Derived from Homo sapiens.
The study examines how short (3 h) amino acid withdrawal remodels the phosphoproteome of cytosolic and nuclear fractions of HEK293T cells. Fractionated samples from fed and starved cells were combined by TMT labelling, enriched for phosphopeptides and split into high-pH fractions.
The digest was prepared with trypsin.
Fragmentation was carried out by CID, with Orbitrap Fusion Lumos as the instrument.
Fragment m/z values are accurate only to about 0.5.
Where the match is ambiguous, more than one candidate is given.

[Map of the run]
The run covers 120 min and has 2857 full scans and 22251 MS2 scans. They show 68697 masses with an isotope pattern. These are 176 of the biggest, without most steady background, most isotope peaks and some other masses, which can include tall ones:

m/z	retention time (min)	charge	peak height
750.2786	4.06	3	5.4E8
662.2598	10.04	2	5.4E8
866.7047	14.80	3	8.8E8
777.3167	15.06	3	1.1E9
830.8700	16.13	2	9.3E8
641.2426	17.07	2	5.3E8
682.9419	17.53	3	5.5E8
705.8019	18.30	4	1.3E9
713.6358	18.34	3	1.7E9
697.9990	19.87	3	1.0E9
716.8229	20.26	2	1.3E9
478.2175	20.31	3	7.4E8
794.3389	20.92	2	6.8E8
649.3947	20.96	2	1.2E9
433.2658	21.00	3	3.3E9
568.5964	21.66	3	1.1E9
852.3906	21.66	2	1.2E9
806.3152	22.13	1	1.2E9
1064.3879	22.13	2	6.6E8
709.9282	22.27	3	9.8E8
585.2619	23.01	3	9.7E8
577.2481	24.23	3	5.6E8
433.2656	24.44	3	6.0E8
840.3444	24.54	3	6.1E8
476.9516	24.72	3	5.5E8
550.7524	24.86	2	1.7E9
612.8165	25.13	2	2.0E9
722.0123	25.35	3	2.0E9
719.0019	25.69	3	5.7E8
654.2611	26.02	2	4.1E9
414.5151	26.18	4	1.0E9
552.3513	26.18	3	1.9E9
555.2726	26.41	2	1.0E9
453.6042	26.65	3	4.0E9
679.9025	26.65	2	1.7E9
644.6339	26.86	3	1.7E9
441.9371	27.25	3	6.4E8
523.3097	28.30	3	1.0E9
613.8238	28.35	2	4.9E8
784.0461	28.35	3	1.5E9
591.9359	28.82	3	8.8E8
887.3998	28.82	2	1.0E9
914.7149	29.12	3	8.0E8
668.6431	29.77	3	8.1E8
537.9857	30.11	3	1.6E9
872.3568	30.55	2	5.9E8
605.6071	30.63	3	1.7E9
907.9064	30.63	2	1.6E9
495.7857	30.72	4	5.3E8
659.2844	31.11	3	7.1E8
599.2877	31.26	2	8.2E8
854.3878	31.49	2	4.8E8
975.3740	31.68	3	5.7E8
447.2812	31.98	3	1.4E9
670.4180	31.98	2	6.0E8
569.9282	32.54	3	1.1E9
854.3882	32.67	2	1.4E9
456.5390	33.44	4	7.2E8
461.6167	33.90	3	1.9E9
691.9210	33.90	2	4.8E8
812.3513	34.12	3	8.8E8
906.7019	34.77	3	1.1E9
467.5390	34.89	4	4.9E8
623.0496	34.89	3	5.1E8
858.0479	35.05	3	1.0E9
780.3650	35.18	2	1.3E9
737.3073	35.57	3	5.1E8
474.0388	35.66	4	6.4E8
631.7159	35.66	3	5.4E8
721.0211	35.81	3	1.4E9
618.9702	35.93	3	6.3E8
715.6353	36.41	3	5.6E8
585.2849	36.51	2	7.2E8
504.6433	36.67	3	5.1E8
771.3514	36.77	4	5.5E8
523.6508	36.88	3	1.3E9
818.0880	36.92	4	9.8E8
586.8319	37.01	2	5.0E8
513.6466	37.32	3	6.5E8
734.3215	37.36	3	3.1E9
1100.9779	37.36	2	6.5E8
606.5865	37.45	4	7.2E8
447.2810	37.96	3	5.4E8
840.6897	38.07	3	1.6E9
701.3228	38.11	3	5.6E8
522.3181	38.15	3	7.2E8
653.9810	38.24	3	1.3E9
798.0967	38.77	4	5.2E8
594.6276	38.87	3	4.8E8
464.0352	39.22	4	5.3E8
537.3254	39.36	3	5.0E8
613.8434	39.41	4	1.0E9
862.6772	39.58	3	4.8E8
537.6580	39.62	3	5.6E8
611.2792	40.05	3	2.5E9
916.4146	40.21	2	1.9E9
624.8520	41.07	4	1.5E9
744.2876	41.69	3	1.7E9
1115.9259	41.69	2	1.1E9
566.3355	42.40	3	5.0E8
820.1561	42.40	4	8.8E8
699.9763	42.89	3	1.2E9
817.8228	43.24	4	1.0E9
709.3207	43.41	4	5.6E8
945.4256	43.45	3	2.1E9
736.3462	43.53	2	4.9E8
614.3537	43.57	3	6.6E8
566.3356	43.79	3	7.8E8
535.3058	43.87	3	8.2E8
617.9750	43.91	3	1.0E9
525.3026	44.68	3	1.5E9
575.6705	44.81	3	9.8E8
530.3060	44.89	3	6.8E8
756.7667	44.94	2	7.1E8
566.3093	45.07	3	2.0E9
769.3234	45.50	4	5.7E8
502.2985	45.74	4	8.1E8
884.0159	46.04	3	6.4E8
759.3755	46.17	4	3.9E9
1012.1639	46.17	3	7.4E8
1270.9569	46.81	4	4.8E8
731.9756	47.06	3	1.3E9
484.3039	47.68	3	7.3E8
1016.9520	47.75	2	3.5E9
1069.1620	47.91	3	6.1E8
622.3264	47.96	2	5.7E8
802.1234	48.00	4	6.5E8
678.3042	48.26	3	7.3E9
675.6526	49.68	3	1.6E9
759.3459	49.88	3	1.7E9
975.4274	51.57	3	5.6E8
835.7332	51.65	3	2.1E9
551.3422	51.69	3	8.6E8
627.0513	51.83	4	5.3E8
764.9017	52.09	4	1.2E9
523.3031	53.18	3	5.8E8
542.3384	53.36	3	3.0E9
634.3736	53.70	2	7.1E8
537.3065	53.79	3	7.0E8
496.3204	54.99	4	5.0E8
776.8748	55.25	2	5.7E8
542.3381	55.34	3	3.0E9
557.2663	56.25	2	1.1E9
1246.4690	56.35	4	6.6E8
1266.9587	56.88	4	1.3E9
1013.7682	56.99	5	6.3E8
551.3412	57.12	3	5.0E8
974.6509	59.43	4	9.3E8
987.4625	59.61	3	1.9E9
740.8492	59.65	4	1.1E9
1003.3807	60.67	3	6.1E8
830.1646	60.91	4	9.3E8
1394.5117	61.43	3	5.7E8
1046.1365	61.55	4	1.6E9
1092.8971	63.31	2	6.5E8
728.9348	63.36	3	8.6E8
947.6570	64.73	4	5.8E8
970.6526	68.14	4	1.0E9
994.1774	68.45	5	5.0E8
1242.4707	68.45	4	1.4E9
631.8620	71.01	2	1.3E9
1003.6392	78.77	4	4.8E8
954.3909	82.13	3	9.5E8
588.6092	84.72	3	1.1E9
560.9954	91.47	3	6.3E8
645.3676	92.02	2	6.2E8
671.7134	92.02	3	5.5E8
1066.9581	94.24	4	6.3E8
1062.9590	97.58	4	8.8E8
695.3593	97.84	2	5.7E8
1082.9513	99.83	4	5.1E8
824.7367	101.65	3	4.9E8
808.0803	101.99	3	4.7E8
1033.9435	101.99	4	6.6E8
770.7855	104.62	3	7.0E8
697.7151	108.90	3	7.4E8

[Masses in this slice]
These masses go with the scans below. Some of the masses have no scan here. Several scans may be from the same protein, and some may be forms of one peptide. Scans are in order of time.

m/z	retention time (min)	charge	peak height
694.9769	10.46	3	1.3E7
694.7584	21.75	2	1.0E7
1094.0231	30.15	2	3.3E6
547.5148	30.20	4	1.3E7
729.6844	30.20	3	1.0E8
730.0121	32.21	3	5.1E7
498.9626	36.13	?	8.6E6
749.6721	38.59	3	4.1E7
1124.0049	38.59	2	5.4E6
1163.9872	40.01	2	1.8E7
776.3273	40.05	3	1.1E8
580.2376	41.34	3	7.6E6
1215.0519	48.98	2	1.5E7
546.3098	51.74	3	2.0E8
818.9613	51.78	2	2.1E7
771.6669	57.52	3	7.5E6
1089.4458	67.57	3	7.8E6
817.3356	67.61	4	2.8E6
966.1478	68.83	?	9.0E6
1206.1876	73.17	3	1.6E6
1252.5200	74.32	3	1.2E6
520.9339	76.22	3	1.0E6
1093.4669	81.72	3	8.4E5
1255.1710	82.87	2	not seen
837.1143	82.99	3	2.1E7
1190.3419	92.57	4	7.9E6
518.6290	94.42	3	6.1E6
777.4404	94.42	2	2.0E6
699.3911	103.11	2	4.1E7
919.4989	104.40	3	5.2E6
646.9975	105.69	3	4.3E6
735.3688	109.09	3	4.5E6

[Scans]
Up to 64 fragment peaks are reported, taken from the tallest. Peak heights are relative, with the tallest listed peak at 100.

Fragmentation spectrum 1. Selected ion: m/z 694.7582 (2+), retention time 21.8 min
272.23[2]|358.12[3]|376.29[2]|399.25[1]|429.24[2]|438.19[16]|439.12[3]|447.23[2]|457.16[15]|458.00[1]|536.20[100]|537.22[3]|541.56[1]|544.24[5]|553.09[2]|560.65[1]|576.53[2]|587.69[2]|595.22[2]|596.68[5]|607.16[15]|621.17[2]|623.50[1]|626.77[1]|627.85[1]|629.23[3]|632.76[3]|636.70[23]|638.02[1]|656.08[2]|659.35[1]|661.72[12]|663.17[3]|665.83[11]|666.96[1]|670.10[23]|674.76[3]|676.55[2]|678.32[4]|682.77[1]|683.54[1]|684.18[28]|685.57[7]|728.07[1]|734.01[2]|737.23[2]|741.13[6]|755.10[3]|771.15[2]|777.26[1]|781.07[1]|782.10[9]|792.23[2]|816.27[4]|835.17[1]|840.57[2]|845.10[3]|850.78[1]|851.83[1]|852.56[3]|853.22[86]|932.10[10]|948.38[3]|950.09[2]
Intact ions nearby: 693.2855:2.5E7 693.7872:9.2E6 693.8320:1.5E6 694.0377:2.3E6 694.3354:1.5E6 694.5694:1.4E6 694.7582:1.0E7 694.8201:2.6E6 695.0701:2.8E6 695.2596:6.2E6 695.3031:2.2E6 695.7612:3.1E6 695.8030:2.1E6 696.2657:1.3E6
Assigned peaks: 272.23 y2 | 358.12 b3 | 438.19 y4-H3PO4 | 457.16 b4 | 458.00 b4 isotope | 536.20 y4 | 537.22 y4 isotope | 544.24 b5 | 607.16 y5 | 678.32 y6 | 684.18 b7-H3PO4 | 782.10 b7 | 853.22 b8 | 932.10 y8
Candidate: (+42.01)-AEDVSS(+79.97)AAPS(+79.97)PR
Confidence: 90%
Other contenders: (+42.01)-AEDVS(+79.97)SAAPS(+79.97)PR (5%)
The peaks do not settle the modification site.

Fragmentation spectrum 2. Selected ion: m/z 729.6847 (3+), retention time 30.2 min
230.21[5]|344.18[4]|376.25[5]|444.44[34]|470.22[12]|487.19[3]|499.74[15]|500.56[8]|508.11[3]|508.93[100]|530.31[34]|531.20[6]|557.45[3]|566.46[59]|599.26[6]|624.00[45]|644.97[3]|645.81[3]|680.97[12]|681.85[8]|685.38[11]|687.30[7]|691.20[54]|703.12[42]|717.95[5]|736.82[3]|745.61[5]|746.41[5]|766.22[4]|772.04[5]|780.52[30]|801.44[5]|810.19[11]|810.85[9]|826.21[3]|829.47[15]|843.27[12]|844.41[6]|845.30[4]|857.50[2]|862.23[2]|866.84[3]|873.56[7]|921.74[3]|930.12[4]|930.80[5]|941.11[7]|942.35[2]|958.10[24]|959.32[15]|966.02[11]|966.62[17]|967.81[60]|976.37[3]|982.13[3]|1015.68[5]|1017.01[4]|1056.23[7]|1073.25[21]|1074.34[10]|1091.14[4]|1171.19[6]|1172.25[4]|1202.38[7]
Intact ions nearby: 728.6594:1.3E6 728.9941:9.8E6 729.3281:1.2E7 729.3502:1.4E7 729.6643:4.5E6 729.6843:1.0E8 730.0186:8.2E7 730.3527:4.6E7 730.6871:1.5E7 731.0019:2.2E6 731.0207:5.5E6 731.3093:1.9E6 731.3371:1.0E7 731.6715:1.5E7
Assigned peaks: 344.18 b1 | 376.25 y1 | 444.44 y4++ | 470.22 b3-H3PO4 | 508.93 y5++ | 530.31 y3 | 531.20 y3 isotope | 566.46 y6++ | 599.26 b4-H3PO4 | 624.00 y7++ | 780.52 b10-H3PO4++ | 810.19 y10++ | 826.21 b5 | 829.47 b10++ | 843.27 b6-H3PO4 | 844.41 b6-H3PO4 isotope | 857.50 b12-H3PO4++ | 873.56 y12-H3PO4++ | 1056.23 b7 | 1202.38 b9-H3PO4
Candidate: (+229.16)-NGS(+79.97)EEDDDEK(+229.16)PGK(+229.16)
Confidence: 99%

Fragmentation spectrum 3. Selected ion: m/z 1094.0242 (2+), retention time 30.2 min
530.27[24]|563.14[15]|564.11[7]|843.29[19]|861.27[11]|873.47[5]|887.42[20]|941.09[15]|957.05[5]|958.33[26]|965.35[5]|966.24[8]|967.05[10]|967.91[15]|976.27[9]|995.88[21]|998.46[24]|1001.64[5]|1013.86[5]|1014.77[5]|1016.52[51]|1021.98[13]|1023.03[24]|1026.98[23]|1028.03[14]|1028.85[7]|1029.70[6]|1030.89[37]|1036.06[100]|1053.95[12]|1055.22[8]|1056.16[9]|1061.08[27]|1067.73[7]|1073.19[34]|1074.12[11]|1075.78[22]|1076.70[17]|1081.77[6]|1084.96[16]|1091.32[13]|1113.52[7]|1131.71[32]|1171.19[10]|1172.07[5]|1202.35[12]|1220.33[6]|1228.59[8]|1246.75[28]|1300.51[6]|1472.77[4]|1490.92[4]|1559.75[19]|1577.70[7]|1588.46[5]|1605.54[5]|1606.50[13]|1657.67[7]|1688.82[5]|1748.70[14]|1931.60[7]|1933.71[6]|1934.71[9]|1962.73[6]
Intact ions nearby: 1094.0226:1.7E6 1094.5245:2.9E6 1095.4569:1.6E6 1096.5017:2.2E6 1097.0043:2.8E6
Assigned peaks: 530.27 y3 | 843.29 b6-H3PO4 | 873.47 y12-H3PO4++ | 887.42 y4 | 941.09 b6 | 958.33 b7-H3PO4 | 998.46 y5-H2O | 1016.52 y5 | 1056.16 b7 | 1073.19 b8-H3PO4 | 1074.12 b8-H3PO4 isotope | 1084.96 prec-H2O++ | 1113.52 y6-H2O | 1131.71 y6 | 1171.19 b8 | 1172.07 b8 isotope | 1202.35 b9-H3PO4 | 1228.59 y7-H2O | 1246.75 y7 | 1300.51 b9 | 1472.77 y9-H2O | 1490.92 y9 | 1559.75 b10-H3PO4 | 1657.67 b10 | 1688.82 y11-H3PO4
Candidate: (+229.16)-NGS(+79.97)EEDDDEK(+229.16)PGK(+229.16)
Confidence: 99%

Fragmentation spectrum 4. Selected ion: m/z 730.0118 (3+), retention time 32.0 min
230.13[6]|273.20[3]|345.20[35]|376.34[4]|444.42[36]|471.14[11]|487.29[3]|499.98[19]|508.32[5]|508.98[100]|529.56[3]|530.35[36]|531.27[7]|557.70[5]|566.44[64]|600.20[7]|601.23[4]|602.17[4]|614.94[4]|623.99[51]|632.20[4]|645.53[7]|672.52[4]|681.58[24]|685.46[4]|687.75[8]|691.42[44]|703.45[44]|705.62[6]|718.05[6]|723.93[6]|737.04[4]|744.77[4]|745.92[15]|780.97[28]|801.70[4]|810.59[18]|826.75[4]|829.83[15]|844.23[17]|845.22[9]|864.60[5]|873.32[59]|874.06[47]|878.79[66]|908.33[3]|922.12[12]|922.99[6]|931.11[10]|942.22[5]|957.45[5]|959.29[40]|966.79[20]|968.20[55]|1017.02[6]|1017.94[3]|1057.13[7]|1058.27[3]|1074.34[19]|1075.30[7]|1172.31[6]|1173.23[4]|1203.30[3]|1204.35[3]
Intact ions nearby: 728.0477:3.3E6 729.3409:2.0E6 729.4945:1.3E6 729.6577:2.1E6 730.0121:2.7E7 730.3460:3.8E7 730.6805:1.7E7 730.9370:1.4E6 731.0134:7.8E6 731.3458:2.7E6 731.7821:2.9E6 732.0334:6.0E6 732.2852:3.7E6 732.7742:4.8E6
Relative to scan 2, this peptide measures about 0.98 Da heavier. Recurring here: that scan's y1, y3, y4++, y5++, y6++, y7++ and y10++.
Assigned peaks: 345.20 b1 | 376.34 y1 | 444.42 y4++ | 471.14 b3-H3PO4 | 508.98 y5++ | 530.35 y3 | 531.27 y3 isotope | 566.44 y6++ | 600.20 b4-H3PO4 | 623.99 y7++ | 681.58 y8++ | 745.92 y9++ | 780.97 b10-H3PO4++ | 810.59 y10++ | 829.83 b10++ or b11-H3PO4++ | 844.23 b6-H3PO4 | 845.22 b6-H3PO4 isotope | 878.79 b11++ | 942.22 b6 | 959.29 b7-H3PO4 | 1074.34 b8-H3PO4 | 1075.30 b8-H3PO4 isotope | 1172.31 b8 | 1173.23 b8 isotope | 1203.30 b9-H3PO4
Candidate: (+229.16)-N(+0.98)GS(+79.97)EEDDDEK(+229.16)PGK(+229.16)
Confidence: 90%

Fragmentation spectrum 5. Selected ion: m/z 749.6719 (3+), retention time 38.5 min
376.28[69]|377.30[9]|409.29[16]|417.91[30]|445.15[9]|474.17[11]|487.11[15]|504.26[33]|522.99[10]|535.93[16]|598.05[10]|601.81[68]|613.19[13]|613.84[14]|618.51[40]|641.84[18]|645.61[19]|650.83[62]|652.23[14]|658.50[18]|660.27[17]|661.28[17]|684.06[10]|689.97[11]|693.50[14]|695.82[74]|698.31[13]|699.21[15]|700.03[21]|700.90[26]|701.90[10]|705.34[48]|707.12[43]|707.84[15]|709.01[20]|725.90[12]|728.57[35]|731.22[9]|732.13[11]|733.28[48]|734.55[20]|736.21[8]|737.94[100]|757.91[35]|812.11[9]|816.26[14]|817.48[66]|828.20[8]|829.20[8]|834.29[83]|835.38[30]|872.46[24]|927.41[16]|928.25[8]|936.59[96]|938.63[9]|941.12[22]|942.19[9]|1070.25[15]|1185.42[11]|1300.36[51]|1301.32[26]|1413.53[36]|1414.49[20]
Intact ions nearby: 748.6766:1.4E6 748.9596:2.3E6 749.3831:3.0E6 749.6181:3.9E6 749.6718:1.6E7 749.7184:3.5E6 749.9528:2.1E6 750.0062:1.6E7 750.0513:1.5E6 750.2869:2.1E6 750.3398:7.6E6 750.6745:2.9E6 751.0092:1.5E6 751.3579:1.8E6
Assigned peaks: 376.28 y1 | 377.30 y1 isotope | 417.91 y5++ | 474.17 y6++ | 487.11 b7-H3PO4++ or y2-NH3 | 504.26 y2 | 535.93 b7++ | 601.81 b9-H3PO4++ | 613.19 b4-H3PO4 | 618.51 y3 | 641.84 b9-H2O++ | 650.83 b9++ | 658.50 b10-H3PO4++ | 698.31 b10-H2O++ | 707.12 b10++ | 709.01 b11-H3PO4++ | 733.28 y4 | 757.91 b11++ | 812.11 b5 | 816.26 y5-H2O | 834.29 y5 | 835.38 y5 isotope | 872.46 b13++ | 927.41 b14-H2O++ | 936.59 b14++ | 941.12 b6 | 942.19 b6 isotope | 1070.25 b7 | 1185.42 b8 | 1300.36 b9 | 1301.32 b9 isotope | 1413.53 b10 | 1414.49 b10 isotope
Candidate: (+229.16)-QAS(+79.97)DTEEDDITDNQK(+229.16)
Confidence: 80%
Other contenders: (+229.16)-QASDT(+79.97)EEDDITDNQK(+229.16) (15%)
The peaks do not settle the modification site.

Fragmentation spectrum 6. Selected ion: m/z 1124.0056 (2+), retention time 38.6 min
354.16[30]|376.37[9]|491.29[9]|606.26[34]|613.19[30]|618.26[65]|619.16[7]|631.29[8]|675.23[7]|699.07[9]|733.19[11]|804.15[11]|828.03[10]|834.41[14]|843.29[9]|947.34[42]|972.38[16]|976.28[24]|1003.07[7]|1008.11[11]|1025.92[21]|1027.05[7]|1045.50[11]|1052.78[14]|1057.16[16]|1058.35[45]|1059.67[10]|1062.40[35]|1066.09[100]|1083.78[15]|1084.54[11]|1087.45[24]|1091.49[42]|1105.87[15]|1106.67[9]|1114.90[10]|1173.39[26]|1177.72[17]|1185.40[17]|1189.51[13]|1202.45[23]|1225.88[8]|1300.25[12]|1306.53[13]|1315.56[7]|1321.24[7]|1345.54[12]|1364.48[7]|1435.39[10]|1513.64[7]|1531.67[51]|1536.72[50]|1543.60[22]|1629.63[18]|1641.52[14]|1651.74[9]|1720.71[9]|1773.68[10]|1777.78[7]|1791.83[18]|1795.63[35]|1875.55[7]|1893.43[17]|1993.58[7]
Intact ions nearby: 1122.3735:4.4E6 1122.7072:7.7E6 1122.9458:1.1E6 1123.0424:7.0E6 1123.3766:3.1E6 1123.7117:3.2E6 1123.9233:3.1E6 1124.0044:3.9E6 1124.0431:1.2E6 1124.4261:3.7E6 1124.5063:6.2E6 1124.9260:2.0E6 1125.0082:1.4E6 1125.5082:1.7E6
Assigned peaks: 376.37 y1 | 613.19 b4-H2O | 618.26 y3 | 619.16 y3 isotope | 631.29 b4 | 733.19 y4 | 834.41 y5 | 843.29 b6-H3PO4 | 947.34 y6 | 972.38 b7-H3PO4 | 1045.50 y7-NH3 | 1062.40 y7 | 1087.45 b8-H3PO4 | 1114.90 prec-H2O++ | 1177.72 y8 | 1185.40 b8 | 1202.45 b9-H3PO4 | 1300.25 b9 | 1306.53 y9 | 1315.56 b10-H3PO4 | 1435.39 y10 | 1531.67 b12-H3PO4 | 1629.63 b12 | 1720.71 y13-H3PO4 | 1773.68 b14-H3PO4 | 1791.83 y14-H3PO4
Candidate: (+229.16)-QASDT(+79.97)EEDDITDNQK(+229.16)
Confidence: 60%
Other contenders: (+229.16)-QAS(+79.97)DTEEDDITDNQK(+229.16) (40%)
The peaks do not settle the modification site.

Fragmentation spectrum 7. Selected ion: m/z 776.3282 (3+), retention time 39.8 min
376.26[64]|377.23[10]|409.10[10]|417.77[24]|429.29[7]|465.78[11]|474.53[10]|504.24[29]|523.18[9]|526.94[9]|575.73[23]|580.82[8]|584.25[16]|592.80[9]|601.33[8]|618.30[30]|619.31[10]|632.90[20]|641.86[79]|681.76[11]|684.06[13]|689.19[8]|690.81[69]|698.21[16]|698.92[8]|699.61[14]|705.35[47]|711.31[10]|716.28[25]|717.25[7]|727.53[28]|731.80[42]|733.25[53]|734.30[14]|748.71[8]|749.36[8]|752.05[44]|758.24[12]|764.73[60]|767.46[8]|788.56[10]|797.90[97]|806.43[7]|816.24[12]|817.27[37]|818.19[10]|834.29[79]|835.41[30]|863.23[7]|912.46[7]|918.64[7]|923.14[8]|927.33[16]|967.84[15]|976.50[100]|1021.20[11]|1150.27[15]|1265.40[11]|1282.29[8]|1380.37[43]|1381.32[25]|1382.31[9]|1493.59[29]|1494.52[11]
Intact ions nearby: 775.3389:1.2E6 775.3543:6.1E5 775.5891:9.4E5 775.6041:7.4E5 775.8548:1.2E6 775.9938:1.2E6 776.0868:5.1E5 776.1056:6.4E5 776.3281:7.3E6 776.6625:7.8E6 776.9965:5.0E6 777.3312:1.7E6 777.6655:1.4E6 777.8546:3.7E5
Assigned peaks: 376.26 y1 | 377.23 y1 isotope | 417.77 y5++ | 429.29 b2 | 474.53 y6++ | 504.24 y2 | 526.94 b7-H3PO4++ | 575.73 b7++ | 584.25 b8-H3PO4++ | 601.33 y3-NH3 | 618.30 y3 | 619.31 y3 isotope | 641.86 b9-H3PO4++ | 681.76 b9-H2O++ | 690.81 b9++ | 698.21 b10-H3PO4++ | 711.31 b4 | 716.28 y4-NH3 | 717.25 y4-NH3 isotope | 733.25 y4 | 734.30 y4 isotope | 748.71 b11-H3PO4++ | 797.90 b11++ | 806.43 b12-H3PO4++ | 817.27 y12-H3PO4++ or y5-NH3 | 834.29 y5 | 835.41 y5 isotope | 863.23 b13-H3PO4++ | 912.46 b13++ | 923.14 b6-H3PO4 | 927.33 b14-H3PO4++ | 976.50 b14++ | 1021.20 b6 | 1150.27 b7 | 1265.40 b8 | 1380.37 b9 | 1381.32 b9 isotope | 1493.59 b10 | 1494.52 b10 isotope
Candidate: (+229.16)-QAS(+79.97)DT(+79.97)EEDDITDNQK(+229.16)
Confidence: 99%

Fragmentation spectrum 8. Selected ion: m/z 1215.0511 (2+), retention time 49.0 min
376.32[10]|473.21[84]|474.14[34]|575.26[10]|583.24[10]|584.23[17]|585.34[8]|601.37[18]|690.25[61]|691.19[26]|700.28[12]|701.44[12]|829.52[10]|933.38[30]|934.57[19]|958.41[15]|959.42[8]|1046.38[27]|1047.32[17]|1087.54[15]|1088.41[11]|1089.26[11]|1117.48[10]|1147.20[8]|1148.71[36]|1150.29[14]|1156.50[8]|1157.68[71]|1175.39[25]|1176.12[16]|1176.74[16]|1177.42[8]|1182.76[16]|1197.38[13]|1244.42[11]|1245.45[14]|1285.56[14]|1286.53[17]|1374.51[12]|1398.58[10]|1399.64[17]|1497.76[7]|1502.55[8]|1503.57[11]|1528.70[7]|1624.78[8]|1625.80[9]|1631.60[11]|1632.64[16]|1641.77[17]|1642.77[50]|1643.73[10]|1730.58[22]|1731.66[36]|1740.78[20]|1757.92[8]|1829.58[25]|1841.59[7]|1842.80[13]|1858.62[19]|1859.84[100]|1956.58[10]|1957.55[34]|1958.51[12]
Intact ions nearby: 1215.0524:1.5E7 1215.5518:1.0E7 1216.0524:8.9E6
Assigned peaks: 376.32 y1 | 473.21 y2 | 474.14 y2 isotope | 575.26 b3 | 583.24 y3-H2O | 584.23 y3-NH3 | 585.34 y3-NH3 isotope | 601.37 y3 | 690.25 b4 | 691.19 b4 isotope | 700.28 y4 | 829.52 y5 | 933.38 b6 | 934.57 b6 isotope | 958.41 y6 | 959.42 y6 isotope | 1046.38 b7 | 1047.32 b7 isotope | 1087.54 y7 | 1088.41 y7 isotope | 1156.50 y8-H3PO4 | 1175.39 b8 | 1244.42 b9-H3PO4 | 1285.56 y9-H3PO4 | 1398.58 y10-H3PO4 | 1502.55 b11-H3PO4 | 1631.60 b12-H3PO4 | 1641.77 y12-H3PO4 | 1730.58 b13-H3PO4 | 1858.62 b14-H3PO4 | 1956.58 b14
Candidate: (+229.16)-SEEDNEIES(+79.97)EEEVQPK(+229.16)
Confidence: 99%

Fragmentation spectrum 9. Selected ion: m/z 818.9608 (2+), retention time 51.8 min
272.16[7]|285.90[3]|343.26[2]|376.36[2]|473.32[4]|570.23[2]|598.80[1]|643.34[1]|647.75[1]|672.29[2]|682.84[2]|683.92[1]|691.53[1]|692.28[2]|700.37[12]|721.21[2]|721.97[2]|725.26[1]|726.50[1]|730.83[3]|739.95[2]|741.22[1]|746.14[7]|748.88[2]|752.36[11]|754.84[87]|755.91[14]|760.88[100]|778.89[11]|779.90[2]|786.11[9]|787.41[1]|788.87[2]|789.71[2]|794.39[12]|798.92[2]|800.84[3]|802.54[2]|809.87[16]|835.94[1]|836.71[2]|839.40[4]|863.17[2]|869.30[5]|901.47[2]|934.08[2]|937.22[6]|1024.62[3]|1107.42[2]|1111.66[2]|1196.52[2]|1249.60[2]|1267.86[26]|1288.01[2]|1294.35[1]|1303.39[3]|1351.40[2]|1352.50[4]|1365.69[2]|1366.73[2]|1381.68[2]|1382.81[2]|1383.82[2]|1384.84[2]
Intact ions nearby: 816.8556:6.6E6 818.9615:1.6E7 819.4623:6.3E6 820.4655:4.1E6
Assigned peaks: 272.16 y2 | 343.26 b1 | 700.37 b2 | 809.87 prec-H2O++ | 839.40 y8-H3PO4 | 937.22 y8 | 1024.62 b5 | 1111.66 b6 | 1196.52 y9-H3PO4 | 1267.86 b8-H3PO4
Candidate: (+229.16)-IK(+229.16)PNLSSS(+79.97)PR
Confidence: 85%
Other contenders: (+229.16)-IK(+229.16)PNLSS(+79.97)SPR (10%)
The peaks do not settle the modification site.

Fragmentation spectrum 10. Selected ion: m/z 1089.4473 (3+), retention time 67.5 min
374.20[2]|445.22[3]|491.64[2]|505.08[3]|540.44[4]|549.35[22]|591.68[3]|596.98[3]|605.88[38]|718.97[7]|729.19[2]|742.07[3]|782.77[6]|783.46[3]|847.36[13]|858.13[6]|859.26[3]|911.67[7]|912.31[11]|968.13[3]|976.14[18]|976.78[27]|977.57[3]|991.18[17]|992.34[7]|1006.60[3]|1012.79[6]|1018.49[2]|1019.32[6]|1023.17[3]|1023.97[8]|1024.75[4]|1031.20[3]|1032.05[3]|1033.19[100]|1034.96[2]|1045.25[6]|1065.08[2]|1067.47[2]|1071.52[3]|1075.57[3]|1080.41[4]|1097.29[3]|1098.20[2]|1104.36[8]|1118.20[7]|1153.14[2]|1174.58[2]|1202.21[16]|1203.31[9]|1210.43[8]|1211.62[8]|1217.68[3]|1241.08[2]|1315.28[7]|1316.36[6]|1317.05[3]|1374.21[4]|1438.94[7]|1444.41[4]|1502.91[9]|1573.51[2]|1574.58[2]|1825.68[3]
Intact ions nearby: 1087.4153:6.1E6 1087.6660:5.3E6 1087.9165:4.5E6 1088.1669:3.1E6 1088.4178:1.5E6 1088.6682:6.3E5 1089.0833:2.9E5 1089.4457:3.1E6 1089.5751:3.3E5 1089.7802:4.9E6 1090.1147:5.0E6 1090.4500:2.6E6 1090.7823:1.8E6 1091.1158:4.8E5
Assigned peaks: 374.20 b2 | 445.22 b3 | 491.64 b8++ | 549.35 b9++ | 605.88 b10++ | 718.97 b12++ | 782.77 b13++ | 847.36 b14++ | 912.31 b15++ | 976.78 b16++ | 991.18 y9-H3PO4 | 992.34 y9-H3PO4 isotope | 1023.97 b17-H2O++ | 1032.05 y8 | 1033.19 b17++ | 1097.29 b9 | 1098.20 b9 isotope | 1104.36 y10-H3PO4 | 1118.20 b19++ | 1202.21 y10 | 1203.31 y10 isotope | 1210.43 b10 | 1315.28 y11 | 1374.21 b23++ | 1444.41 y12 | 1502.91 b25++ | 1573.51 y13 | 1574.58 y13 isotope
Candidate: (+229.16)-GSAPHSESDLPEQEEEILGS(+79.97)DDDEQED
Confidence: 99%

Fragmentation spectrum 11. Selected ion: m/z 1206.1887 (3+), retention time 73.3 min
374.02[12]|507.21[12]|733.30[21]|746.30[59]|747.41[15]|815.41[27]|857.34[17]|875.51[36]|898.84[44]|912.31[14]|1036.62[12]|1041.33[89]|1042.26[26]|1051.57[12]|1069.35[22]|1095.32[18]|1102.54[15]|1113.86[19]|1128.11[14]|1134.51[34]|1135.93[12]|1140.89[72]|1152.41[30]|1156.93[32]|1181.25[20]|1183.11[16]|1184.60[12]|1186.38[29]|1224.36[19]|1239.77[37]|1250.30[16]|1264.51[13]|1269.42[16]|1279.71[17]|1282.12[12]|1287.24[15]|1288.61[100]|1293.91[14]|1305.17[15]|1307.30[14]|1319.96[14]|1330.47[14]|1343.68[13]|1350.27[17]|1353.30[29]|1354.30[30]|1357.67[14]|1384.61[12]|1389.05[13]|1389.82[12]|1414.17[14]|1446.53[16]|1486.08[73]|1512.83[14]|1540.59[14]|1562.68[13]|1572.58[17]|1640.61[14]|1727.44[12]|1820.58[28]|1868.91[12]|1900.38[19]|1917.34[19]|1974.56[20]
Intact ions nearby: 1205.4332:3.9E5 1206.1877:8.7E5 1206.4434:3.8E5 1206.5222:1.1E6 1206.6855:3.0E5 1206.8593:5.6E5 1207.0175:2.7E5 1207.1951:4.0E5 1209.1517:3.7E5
Assigned peaks: 733.30 y4 | 815.41 y13++ | 898.84 y14++ | 912.31 b6 | 1041.33 b7 | 1042.26 b7 isotope | 1128.11 b19-H3PO4++ | 1239.77 y20++ | 1264.51 y9 | 1288.61 y21++ | 1293.91 b22-H3PO4++ | 1353.30 y22++ or y23-H3PO4++ | 1562.68 b26-H2O++ | 1572.58 y26++ or b27-H3PO4++ | 1820.58 b14
Candidate: (+229.16)-ENPDQVEPEDGS(+79.97)DVS(+79.97)PGPNSEDSIEEVK(+229.16)
Confidence: 25%
Other contenders: (+229.16)-ENPDQVEPEDGS(+79.97)DVSPGPNSEDS(+79.97)IEEVK(+229.16) (10%); (+229.16)-ENPDQVEPEDGSDVS(+79.97)PGPNSEDS(+79.97)IEEVK(+229.16) (5%)
The peaks do not settle the modification site.

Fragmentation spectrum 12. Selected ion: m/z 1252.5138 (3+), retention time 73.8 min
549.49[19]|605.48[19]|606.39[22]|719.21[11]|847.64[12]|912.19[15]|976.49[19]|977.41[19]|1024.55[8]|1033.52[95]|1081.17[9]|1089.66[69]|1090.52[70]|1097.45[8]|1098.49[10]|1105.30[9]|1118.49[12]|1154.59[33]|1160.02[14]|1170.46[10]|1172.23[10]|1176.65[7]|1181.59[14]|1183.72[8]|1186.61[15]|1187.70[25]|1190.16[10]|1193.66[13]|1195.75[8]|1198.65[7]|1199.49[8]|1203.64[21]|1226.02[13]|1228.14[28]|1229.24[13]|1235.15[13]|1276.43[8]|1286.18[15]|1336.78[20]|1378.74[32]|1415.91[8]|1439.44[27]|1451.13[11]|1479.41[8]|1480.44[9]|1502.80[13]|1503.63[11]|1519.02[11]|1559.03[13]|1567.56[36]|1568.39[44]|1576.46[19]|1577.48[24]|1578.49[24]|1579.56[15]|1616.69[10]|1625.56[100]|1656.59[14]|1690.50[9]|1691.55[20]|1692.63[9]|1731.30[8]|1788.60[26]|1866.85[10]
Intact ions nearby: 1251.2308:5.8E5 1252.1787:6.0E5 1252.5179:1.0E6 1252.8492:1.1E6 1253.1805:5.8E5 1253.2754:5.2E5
Against scan 10, this peptide measures about 489.20 Da heavier. Recurring here: scan 10's b9, b9++, b12++, b14++, b15++, b16++, b19++ and b25++. Moved by the same mass: scan 10's y10 to 1691.55 (y14 here).
Assigned peaks: 549.49 b9++ | 719.21 b12++ | 847.64 b14++ | 912.19 b15++ | 976.49 b16++ | 1089.66 b18++ | 1097.45 b9 | 1118.49 b19++ | 1480.44 y13-H3PO4 | 1502.80 b25++ | 1567.56 b26++ | 1656.59 y28++ | 1691.55 y14 | 1692.63 y14 isotope
Candidate: (+229.16)-GSAPHSESDLPEQEEEILGS(+79.97)DDDEQEDPNDY
Confidence: 80%

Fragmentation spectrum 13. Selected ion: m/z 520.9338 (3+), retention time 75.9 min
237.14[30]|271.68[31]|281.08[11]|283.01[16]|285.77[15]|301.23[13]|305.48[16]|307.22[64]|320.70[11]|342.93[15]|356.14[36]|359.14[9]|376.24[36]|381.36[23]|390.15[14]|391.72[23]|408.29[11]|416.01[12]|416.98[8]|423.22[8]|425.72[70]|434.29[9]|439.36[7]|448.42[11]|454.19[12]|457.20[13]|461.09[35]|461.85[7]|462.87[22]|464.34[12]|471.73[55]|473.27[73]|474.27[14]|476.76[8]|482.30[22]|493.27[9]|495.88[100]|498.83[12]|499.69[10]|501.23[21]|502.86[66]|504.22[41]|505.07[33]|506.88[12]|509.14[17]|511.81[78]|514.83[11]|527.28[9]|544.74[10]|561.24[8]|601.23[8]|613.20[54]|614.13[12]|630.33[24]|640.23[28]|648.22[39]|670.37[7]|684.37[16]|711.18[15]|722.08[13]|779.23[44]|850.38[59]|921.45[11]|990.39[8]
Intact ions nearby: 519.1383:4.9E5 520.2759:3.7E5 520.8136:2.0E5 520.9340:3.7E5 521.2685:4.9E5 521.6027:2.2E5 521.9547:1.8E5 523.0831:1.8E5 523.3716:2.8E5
Assigned peaks: 237.14 y2++ | 271.68 y3-H3PO4++ | 307.22 y4-H3PO4++ | 320.70 y3++ | 356.14 y4++ | 359.14 y1-NH3 | 376.24 y1 | 381.36 b5-H2O++ | 390.15 b5++ | 391.72 y5++ | 408.29 y6-H3PO4++ | 425.72 b6++ | 457.20 y6++ | 461.09 b7++ | 473.27 y2 | 474.27 y2 isotope | 495.88 b8-H3PO4++ | 514.83 prec-H2O+++ | 544.74 b8++ or b9-H3PO4++ | 561.24 b3 | 640.23 y3 | 648.22 b4 | 684.37 y5-H3PO4 | 711.18 y4 | 779.23 b5 | 850.38 b6 | 921.45 b7 | 990.39 b8-H3PO4
Candidate: (+229.16)-SPFSMAAS(+79.97)PK(+229.16)
Confidence: 99%

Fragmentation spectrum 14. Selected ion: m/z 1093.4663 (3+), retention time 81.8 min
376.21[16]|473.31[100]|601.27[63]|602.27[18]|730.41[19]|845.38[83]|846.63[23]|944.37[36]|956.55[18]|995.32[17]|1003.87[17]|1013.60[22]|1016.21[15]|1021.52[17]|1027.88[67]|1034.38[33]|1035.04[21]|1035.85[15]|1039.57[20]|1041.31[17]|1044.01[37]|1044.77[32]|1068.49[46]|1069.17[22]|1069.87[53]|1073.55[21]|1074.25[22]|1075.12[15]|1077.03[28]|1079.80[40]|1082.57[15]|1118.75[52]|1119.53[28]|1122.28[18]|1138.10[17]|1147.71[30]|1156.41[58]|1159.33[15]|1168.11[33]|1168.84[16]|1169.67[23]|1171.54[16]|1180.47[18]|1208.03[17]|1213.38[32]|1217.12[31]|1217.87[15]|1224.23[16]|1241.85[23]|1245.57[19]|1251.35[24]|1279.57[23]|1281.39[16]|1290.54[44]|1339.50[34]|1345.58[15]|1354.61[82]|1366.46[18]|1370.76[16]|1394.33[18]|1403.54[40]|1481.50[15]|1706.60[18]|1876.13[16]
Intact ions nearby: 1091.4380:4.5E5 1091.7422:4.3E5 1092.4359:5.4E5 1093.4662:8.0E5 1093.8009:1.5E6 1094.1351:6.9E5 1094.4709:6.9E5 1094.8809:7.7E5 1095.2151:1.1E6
Assigned peaks: 376.21 y1 | 473.31 y2 or b2 | 601.27 y3 or b4 | 730.41 y4 | 845.38 y5 | 944.37 y6 | 1013.60 y15++ | 1027.88 b17++ | 1041.31 b8 | 1069.87 b18-H3PO4++ | 1156.41 b9 | 1168.11 b19++ | 1168.84 b20-H3PO4++ | 1290.54 b22-H3PO4++ or y21-H3PO4++ | 1354.61 b23-H3PO4++ or y23-H3PO4++ | 1366.46 b11 | 1403.54 y23++ or b23++ | 1481.50 b12
Candidate: (+229.16)-ENGAS(+79.97)ESGDPLDEDDVDT(+79.97)VVDEQPK(+229.16)
Confidence: 70%
Other contenders: (+229.16)-ENGASES(+79.97)GDPLDEDDVDT(+79.97)VVDEQPK(+229.16) (25%)
The peaks do not settle the modification site.

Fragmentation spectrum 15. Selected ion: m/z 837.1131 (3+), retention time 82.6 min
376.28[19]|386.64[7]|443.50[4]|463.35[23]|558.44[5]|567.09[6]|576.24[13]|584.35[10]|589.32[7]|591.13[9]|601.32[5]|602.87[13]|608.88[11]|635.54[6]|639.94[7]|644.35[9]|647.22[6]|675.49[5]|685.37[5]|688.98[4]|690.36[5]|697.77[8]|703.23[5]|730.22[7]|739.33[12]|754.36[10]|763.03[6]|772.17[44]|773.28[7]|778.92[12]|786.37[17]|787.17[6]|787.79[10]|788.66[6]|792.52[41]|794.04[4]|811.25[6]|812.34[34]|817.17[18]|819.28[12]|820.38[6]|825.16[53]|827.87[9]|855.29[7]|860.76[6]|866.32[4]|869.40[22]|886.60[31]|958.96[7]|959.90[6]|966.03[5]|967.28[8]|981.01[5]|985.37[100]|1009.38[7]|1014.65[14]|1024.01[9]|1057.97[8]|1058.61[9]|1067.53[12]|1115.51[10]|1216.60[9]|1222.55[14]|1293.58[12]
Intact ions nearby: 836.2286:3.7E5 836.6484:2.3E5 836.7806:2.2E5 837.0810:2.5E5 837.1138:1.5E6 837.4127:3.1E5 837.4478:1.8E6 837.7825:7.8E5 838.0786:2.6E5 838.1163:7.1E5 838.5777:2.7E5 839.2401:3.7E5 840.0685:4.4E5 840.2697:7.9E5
Assigned peaks: 376.28 y1 | 463.35 y2 | 576.24 y3 | 584.35 b4 | 602.87 b10-H2O++ | 608.88 y9++ | 644.35 y10++ | 647.22 b11++ | 675.49 y4 | 685.37 b5 | 688.98 b12-H2O++ | 697.77 b12++ | 739.33 b13-H2O++ | 772.17 y5 | 773.28 y5 isotope | 778.92 y13++ | 786.37 b6 | 787.17 b6 isotope | 812.34 b14++ | 855.29 b7-H3PO4 | 886.60 y6 | 1014.65 y7 | 1024.01 b18++ | 1058.61 b19-H2O++ | 1067.53 b19++ | 1115.51 y8 | 1216.60 y9 | 1222.55 b10 | 1293.58 b11
Candidate: (+229.16)-ASPVTTS(+79.97)PTAATTQNPVLSK(+229.16)
Confidence: 90%

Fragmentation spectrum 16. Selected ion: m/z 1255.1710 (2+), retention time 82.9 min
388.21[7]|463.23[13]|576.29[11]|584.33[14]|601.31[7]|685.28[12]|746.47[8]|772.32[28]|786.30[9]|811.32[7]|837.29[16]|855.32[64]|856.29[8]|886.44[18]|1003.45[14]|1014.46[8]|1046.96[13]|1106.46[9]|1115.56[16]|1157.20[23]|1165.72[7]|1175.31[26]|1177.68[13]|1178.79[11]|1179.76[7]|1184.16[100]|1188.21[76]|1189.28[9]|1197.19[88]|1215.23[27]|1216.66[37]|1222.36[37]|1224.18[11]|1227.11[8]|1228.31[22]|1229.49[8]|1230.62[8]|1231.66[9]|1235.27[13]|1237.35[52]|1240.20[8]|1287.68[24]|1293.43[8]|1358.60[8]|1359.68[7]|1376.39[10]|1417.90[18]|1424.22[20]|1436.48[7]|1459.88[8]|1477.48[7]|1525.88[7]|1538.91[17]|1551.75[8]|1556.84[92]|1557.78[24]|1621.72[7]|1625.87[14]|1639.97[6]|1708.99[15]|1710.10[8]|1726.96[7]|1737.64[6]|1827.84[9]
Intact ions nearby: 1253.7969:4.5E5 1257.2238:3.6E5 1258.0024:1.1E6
The same neutral mass as scan 15, in a different charge state and at about the same time. Recurring here: that scan's b11, y2, y3, y5, y6, y7, y8 and y9.
Assigned peaks: 388.21 b2 | 463.23 y2 | 576.29 y3 | 584.33 b4 | 685.28 b5 | 772.32 y5 | 786.30 b6 | 855.32 b7-H3PO4 | 856.29 b7-H3PO4 isotope | 886.44 y6 | 1014.46 y7 | 1115.56 y8 | 1216.66 y9 | 1222.36 b10 | 1287.68 y10 | 1293.43 b11 | 1358.60 y11 | 1359.68 y11 isotope | 1459.88 y12 | 1525.88 b14-H3PO4 | 1556.84 y13 | 1557.78 y13 isotope | 1625.87 y14-H3PO4 | 1639.97 b15-H3PO4 | 1726.96 y15-H3PO4 | 1737.64 b15 | 1827.84 y16-H3PO4
Candidate: (+229.16)-ASPVTTS(+79.97)PTAATTQNPVLSK(+229.16)
Confidence: 95%

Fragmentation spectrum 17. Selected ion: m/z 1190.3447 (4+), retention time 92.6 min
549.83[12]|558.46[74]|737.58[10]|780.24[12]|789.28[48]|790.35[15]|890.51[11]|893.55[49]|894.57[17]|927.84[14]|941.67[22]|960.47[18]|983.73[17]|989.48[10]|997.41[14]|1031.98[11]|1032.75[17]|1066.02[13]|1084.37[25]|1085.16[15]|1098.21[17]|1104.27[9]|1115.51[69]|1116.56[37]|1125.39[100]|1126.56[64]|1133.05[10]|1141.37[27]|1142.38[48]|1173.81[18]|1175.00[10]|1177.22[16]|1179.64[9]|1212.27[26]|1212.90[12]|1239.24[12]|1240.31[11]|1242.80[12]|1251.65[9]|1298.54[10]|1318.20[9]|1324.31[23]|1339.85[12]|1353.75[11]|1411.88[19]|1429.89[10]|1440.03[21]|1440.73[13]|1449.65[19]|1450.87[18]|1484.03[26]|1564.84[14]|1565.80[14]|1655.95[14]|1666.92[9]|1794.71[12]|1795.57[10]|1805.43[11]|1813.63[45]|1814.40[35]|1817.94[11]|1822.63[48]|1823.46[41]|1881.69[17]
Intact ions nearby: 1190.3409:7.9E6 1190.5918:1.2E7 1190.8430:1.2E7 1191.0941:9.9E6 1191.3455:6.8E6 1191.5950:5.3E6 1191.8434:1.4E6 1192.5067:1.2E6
Assigned peaks: 558.46 y8++ | 789.28 y5 | 790.35 y5 isotope | 890.51 y6 | 893.55 y12++ | 997.41 b6 | 1115.51 y8 | 1116.56 y8 isotope | 1125.39 b7 | 1126.56 b7 isotope | 1239.24 b20++ | 1298.54 y19++ | 1339.85 b22++ | 1353.75 y20-H2O++ | 1440.03 y22++ | 1449.65 b10 | 1564.84 b11 | 1565.80 b11 isotope | 1813.63 b28-H2O++ or b28-NH3++ | 1822.63 b28++ | 1881.69 y30++
Candidate: (+229.16)-FYSQQNQPNLDTQSGPESLLNSQS(+79.97)PESK(+229.16)PQTPSQTK(+229.16)
Confidence: 80%

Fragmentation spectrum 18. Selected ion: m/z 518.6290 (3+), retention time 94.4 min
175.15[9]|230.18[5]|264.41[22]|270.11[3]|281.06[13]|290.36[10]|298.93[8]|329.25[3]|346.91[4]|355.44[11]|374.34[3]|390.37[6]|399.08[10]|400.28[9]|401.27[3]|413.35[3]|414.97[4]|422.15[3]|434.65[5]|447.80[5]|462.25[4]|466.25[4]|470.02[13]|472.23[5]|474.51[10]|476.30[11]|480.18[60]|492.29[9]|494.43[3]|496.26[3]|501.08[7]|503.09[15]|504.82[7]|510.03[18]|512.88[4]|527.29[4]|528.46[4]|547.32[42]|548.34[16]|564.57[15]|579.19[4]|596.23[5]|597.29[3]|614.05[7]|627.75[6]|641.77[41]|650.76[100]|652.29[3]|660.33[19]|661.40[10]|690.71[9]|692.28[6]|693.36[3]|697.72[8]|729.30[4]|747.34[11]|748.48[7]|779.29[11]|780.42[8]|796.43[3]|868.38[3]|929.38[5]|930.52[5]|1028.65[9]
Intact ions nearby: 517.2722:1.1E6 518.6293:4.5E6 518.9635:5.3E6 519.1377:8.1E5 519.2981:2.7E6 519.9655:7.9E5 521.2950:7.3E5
Assigned peaks: 175.15 y1 | 298.93 y7+++ or y5-H3PO4++ | 329.25 b1 | 355.44 y6-H3PO4++ | 374.34 b5++ | 447.80 y7++ | 527.29 y4 | 547.32 b3 | 548.34 b3 isotope | 564.57 y10-H3PO4++ | 641.77 b10-H3PO4++ | 660.33 b4 | 661.40 b4 isotope | 690.71 b10++ | 747.34 b5 | 748.48 b5 isotope | 796.43 y7-H3PO4
Candidate: (+229.16)-VAFISLS(+79.97)PVRR
Confidence: 90%
Other contenders: (+229.16)-VAFIS(+79.97)LSPVRR (5%)
The peaks do not settle the modification site.

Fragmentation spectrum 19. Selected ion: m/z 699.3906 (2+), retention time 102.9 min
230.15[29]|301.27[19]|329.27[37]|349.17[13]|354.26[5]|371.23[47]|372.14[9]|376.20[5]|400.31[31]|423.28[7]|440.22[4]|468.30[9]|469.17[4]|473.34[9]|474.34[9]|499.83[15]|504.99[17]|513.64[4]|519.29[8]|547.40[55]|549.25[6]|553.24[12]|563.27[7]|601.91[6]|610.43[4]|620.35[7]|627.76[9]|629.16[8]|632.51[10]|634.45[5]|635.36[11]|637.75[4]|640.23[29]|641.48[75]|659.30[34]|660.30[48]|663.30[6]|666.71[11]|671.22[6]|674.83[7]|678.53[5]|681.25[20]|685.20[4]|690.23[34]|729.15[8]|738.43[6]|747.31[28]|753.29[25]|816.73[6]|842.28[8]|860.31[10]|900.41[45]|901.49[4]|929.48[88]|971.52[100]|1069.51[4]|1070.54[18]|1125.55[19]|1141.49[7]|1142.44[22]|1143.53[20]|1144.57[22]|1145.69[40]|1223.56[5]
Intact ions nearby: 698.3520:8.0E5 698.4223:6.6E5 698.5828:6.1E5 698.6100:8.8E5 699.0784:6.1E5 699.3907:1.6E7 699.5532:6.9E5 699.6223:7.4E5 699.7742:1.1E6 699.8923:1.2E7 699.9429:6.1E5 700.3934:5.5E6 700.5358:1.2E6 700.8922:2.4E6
Against scan 18, the neutral mass is about 156.10 Da lighter. The peaks in common include scan 18's b1, b3 and b4. Shifted by that mass: that scan's y4 to 371.23 (y3 here).
Assigned peaks: 301.27 a1 | 329.27 b1 | 354.26 y3-NH3 | 371.23 y3 | 372.14 y3 isotope | 400.31 b2 | 440.22 y4-H3PO4 | 499.83 y8++ | 519.29 a3 | 547.40 b3 | 553.24 y5-H3PO4 | 632.51 a4 | 634.45 y5-NH3 | 660.30 b4 | 690.23 prec-H2O++ | 738.43 y6 | 900.41 y8-H3PO4 | 901.49 y8-H3PO4 isotope | 929.48 b7-H3PO4 | 971.52 y9-H3PO4 | 1069.51 y9 | 1223.56 b9
Candidate: (+229.16)-VAFISLS(+79.97)PVR
Confidence: 99%

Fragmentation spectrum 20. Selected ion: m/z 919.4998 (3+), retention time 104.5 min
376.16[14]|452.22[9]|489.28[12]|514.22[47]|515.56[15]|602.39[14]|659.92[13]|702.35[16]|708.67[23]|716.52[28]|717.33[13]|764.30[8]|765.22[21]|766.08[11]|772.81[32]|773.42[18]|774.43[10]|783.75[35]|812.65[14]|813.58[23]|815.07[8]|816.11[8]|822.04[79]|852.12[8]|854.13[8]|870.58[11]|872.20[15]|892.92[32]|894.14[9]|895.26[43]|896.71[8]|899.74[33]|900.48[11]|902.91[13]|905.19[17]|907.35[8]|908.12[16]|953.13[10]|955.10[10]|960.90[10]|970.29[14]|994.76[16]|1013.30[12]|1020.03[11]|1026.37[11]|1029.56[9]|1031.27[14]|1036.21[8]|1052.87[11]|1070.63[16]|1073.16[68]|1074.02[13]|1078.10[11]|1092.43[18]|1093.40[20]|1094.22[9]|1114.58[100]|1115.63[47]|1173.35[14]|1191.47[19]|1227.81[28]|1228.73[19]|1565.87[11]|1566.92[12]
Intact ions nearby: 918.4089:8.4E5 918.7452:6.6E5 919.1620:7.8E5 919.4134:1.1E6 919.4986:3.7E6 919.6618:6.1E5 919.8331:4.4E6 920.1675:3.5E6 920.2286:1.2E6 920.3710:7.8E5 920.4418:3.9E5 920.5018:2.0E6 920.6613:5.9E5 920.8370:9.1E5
Assigned peaks: 376.16 y1 | 489.28 y2 | 514.22 b3-H3PO4 | 602.39 y3 | 659.92 b10-H3PO4++ | 708.67 b10++ | 716.52 b11-H3PO4++ | 765.22 b11++ | 772.81 b12-H3PO4++ | 783.75 y12++ | 822.04 b12++ | 852.12 y13++ | 870.58 b13++ | 896.71 b14-H2O++ | 902.91 y14++ | 907.35 b15-H3PO4++ | 1073.16 y17++ | 1078.10 b17++ | 1093.40 b8-H3PO4 | 1094.22 b8-H3PO4 isotope | 1114.58 y8 | 1115.63 y8 isotope | 1191.47 b8 | 1227.81 y9 | 1228.73 y9 isotope | 1565.87 y12 | 1566.92 y12 isotope
Candidate: (+229.16)-SQS(+79.97)PLMTHPQILPATQDILK(+229.16)
Confidence: 90%
Other contenders: (+229.16)-S(+79.97)QSPLMTHPQILPATQDILK(+229.16) (5%)
The peaks do not settle the modification site.

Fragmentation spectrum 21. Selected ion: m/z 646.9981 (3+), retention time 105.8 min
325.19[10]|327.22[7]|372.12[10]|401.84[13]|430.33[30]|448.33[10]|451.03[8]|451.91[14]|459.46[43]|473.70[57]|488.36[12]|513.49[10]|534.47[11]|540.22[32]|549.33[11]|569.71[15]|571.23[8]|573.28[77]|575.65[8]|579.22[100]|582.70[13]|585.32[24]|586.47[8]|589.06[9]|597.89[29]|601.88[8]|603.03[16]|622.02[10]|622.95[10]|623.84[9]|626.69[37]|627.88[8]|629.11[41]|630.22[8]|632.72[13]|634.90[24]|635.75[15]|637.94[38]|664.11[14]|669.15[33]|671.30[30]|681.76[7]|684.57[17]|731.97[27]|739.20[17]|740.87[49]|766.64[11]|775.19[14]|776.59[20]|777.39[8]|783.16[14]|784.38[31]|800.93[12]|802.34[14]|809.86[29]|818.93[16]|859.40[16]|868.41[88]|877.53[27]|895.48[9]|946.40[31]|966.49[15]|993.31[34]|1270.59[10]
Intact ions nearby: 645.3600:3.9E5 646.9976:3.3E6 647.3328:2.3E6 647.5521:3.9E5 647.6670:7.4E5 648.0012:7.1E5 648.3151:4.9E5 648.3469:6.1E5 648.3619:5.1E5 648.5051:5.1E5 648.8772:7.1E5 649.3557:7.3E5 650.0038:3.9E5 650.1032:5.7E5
Assigned peaks: 372.12 y3 | 430.33 b6++ | 473.70 b7++ | 569.71 b9-H2O++ | 571.23 y6-H3PO4 | 579.22 b9++ | 626.69 b10-H2O++ | 669.15 y6 | 671.30 b4 | 684.57 b11++ | 731.97 b12-H2O++ | 740.87 b12++ | 783.16 y7 | 784.38 b13++ or b5-H2O | 802.34 b5 | 818.93 b14-H3PO4++ | 859.40 b6 | 868.41 b15-H3PO4++ or b14++ | 946.40 b7 | 993.31 y9 | 1270.59 b10
Candidate: (+229.16)-VLTQMGSPLNPISS(+79.97)VS
Confidence: 55%
Other contenders: (+229.16)-VLTQMGSPLNPISSVS(+79.97) (30%); (+229.16)-VLTQMGSPLNPIS(+79.97)SVS (15%)
The peaks do not settle the modification site.

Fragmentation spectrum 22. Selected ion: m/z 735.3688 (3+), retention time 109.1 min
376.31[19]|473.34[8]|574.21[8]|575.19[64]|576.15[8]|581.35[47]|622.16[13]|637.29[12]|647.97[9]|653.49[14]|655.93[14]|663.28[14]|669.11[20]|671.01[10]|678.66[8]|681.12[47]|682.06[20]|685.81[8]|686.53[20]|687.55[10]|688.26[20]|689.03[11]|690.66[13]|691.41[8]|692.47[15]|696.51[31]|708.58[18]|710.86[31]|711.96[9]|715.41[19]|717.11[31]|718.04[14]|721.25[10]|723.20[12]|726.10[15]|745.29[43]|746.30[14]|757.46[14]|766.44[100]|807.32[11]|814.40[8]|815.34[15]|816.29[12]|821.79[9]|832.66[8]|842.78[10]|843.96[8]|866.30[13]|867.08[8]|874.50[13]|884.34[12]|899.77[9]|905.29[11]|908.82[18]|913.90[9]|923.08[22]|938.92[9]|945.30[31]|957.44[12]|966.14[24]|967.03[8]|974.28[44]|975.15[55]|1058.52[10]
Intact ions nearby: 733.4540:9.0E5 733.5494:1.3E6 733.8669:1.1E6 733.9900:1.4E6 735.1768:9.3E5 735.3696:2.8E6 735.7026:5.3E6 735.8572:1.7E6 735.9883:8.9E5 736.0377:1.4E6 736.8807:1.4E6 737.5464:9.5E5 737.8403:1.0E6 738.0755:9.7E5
Assigned peaks: 574.21 y9++ | 575.19 b3 | 576.15 b3 isotope | 581.35 y10-H3PO4++ | 681.12 b9++ | 688.26 b4 | 745.29 y7-H3PO4 | 766.44 y13-H3PO4++ | 815.34 y13++ | 874.50 y15-H3PO4++ | 945.30 b6 | 1058.52 b7
Candidate: (+229.16)-ETDLQELFRPFGS(+79.97)ISR
Confidence: 70%
Other contenders: (+229.16)-ETDLQELFRPFGSIS(+79.97)R (25%)
The peaks do not settle the modification site.

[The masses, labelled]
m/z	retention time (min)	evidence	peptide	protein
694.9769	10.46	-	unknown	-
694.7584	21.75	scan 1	(+42.01)-AEDVSS(+79.97)AAPS(+79.97)PR (site uncertain)	TERF1
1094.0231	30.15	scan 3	(+229.16)-NGS(+79.97)EEDDDEK(+229.16)PGK(+229.16)	UBN2
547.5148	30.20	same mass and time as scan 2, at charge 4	(+229.16)-NGS(+79.97)EEDDDEK(+229.16)PGK(+229.16)	UBN2
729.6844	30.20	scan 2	(+229.16)-NGS(+79.97)EEDDDEK(+229.16)PGK(+229.16)	UBN2
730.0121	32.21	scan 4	(+229.16)-N(+0.98)GS(+79.97)EEDDDEK(+229.16)PGK(+229.16)	UBN2
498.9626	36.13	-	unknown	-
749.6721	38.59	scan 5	(+229.16)-QAS(+79.97)DTEEDDITDNQK(+229.16) (site uncertain)	UBN2
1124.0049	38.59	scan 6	(+229.16)-QASDT(+79.97)EEDDITDNQK(+229.16) (site uncertain)	UBN2
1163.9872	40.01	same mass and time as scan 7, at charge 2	(+229.16)-QAS(+79.97)DT(+79.97)EEDDITDNQK(+229.16)	UBN2
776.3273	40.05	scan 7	(+229.16)-QAS(+79.97)DT(+79.97)EEDDITDNQK(+229.16)	UBN2
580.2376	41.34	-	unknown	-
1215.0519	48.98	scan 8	(+229.16)-SEEDNEIES(+79.97)EEEVQPK(+229.16)	MSH6
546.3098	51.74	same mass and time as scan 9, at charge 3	(+229.16)-IK(+229.16)PNLSSS(+79.97)PR (site uncertain)	LCOR
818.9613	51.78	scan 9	(+229.16)-IK(+229.16)PNLSSS(+79.97)PR (site uncertain)	LCOR
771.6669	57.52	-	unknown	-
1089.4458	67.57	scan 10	(+229.16)-GSAPHSESDLPEQEEEILGS(+79.97)DDDEQED	SRPK1
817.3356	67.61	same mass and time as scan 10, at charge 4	(+229.16)-GSAPHSESDLPEQEEEILGS(+79.97)DDDEQED	SRPK1
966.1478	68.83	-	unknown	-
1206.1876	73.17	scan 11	(+229.16)-ENPDQVEPEDGS(+79.97)DVS(+79.97)PGPNSEDSIEEVK(+229.16) (only a guess)	LCOR, if the peptide is right
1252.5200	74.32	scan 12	(+229.16)-GSAPHSESDLPEQEEEILGS(+79.97)DDDEQEDPNDY (uncertain)	SRPK1, if the peptide is right
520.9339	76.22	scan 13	(+229.16)-SPFSMAAS(+79.97)PK(+229.16)	UBN2
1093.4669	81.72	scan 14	(+229.16)-ENGAS(+79.97)ESGDPLDEDDVDT(+79.97)VVDEQPK(+229.16) (site uncertain)	LCOR
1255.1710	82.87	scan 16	(+229.16)-ASPVTTS(+79.97)PTAATTQNPVLSK(+229.16)	LCOR (or a close relative)
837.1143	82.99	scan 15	(+229.16)-ASPVTTS(+79.97)PTAATTQNPVLSK(+229.16)	LCOR (or a close relative)
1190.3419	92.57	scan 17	(+229.16)-FYSQQNQPNLDTQSGPESLLNSQS(+79.97)PESK(+229.16)PQTPSQTK(+229.16) (uncertain)	ZMYM3, if the peptide is right
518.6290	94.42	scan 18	(+229.16)-VAFISLS(+79.97)PVRR (site uncertain)	UBN2
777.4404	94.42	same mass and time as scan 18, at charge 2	(+229.16)-VAFISLS(+79.97)PVRR (site uncertain)	UBN2
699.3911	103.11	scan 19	(+229.16)-VAFISLS(+79.97)PVR	UBN2
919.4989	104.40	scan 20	(+229.16)-SQS(+79.97)PLMTHPQILPATQDILK(+229.16) (site uncertain)	MECOM
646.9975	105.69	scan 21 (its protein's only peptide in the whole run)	(+229.16)-VLTQMGSPLNPISS(+79.97)VS (site uncertain)	SMAD5 (rests on one peptide)
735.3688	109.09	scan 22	(+229.16)-ETDLQELFRPFGS(+79.97)ISR (site uncertain)	EIF3G

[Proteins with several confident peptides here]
- Scans 2, 3, 4, 5, 6, 7, 13, 18 and 19: 5 peptides of Ubinuclein-2 (UBN2, Q6ZU65). These scans cover residues 7-17, 248-262, 582-594 and 1029-1038 of its 1347 residues.
- Scans 9, 14, 15 and 16: 3 peptides of Isoform 3 of Ligand-dependent corepressor (LCOR, Q96JN0-3). These scans cover residues 36-55, 598-607 and 1073-1097 of its 1557 residues. 1 of the peptides could also come from a close relative. Scan 11 may belong here too.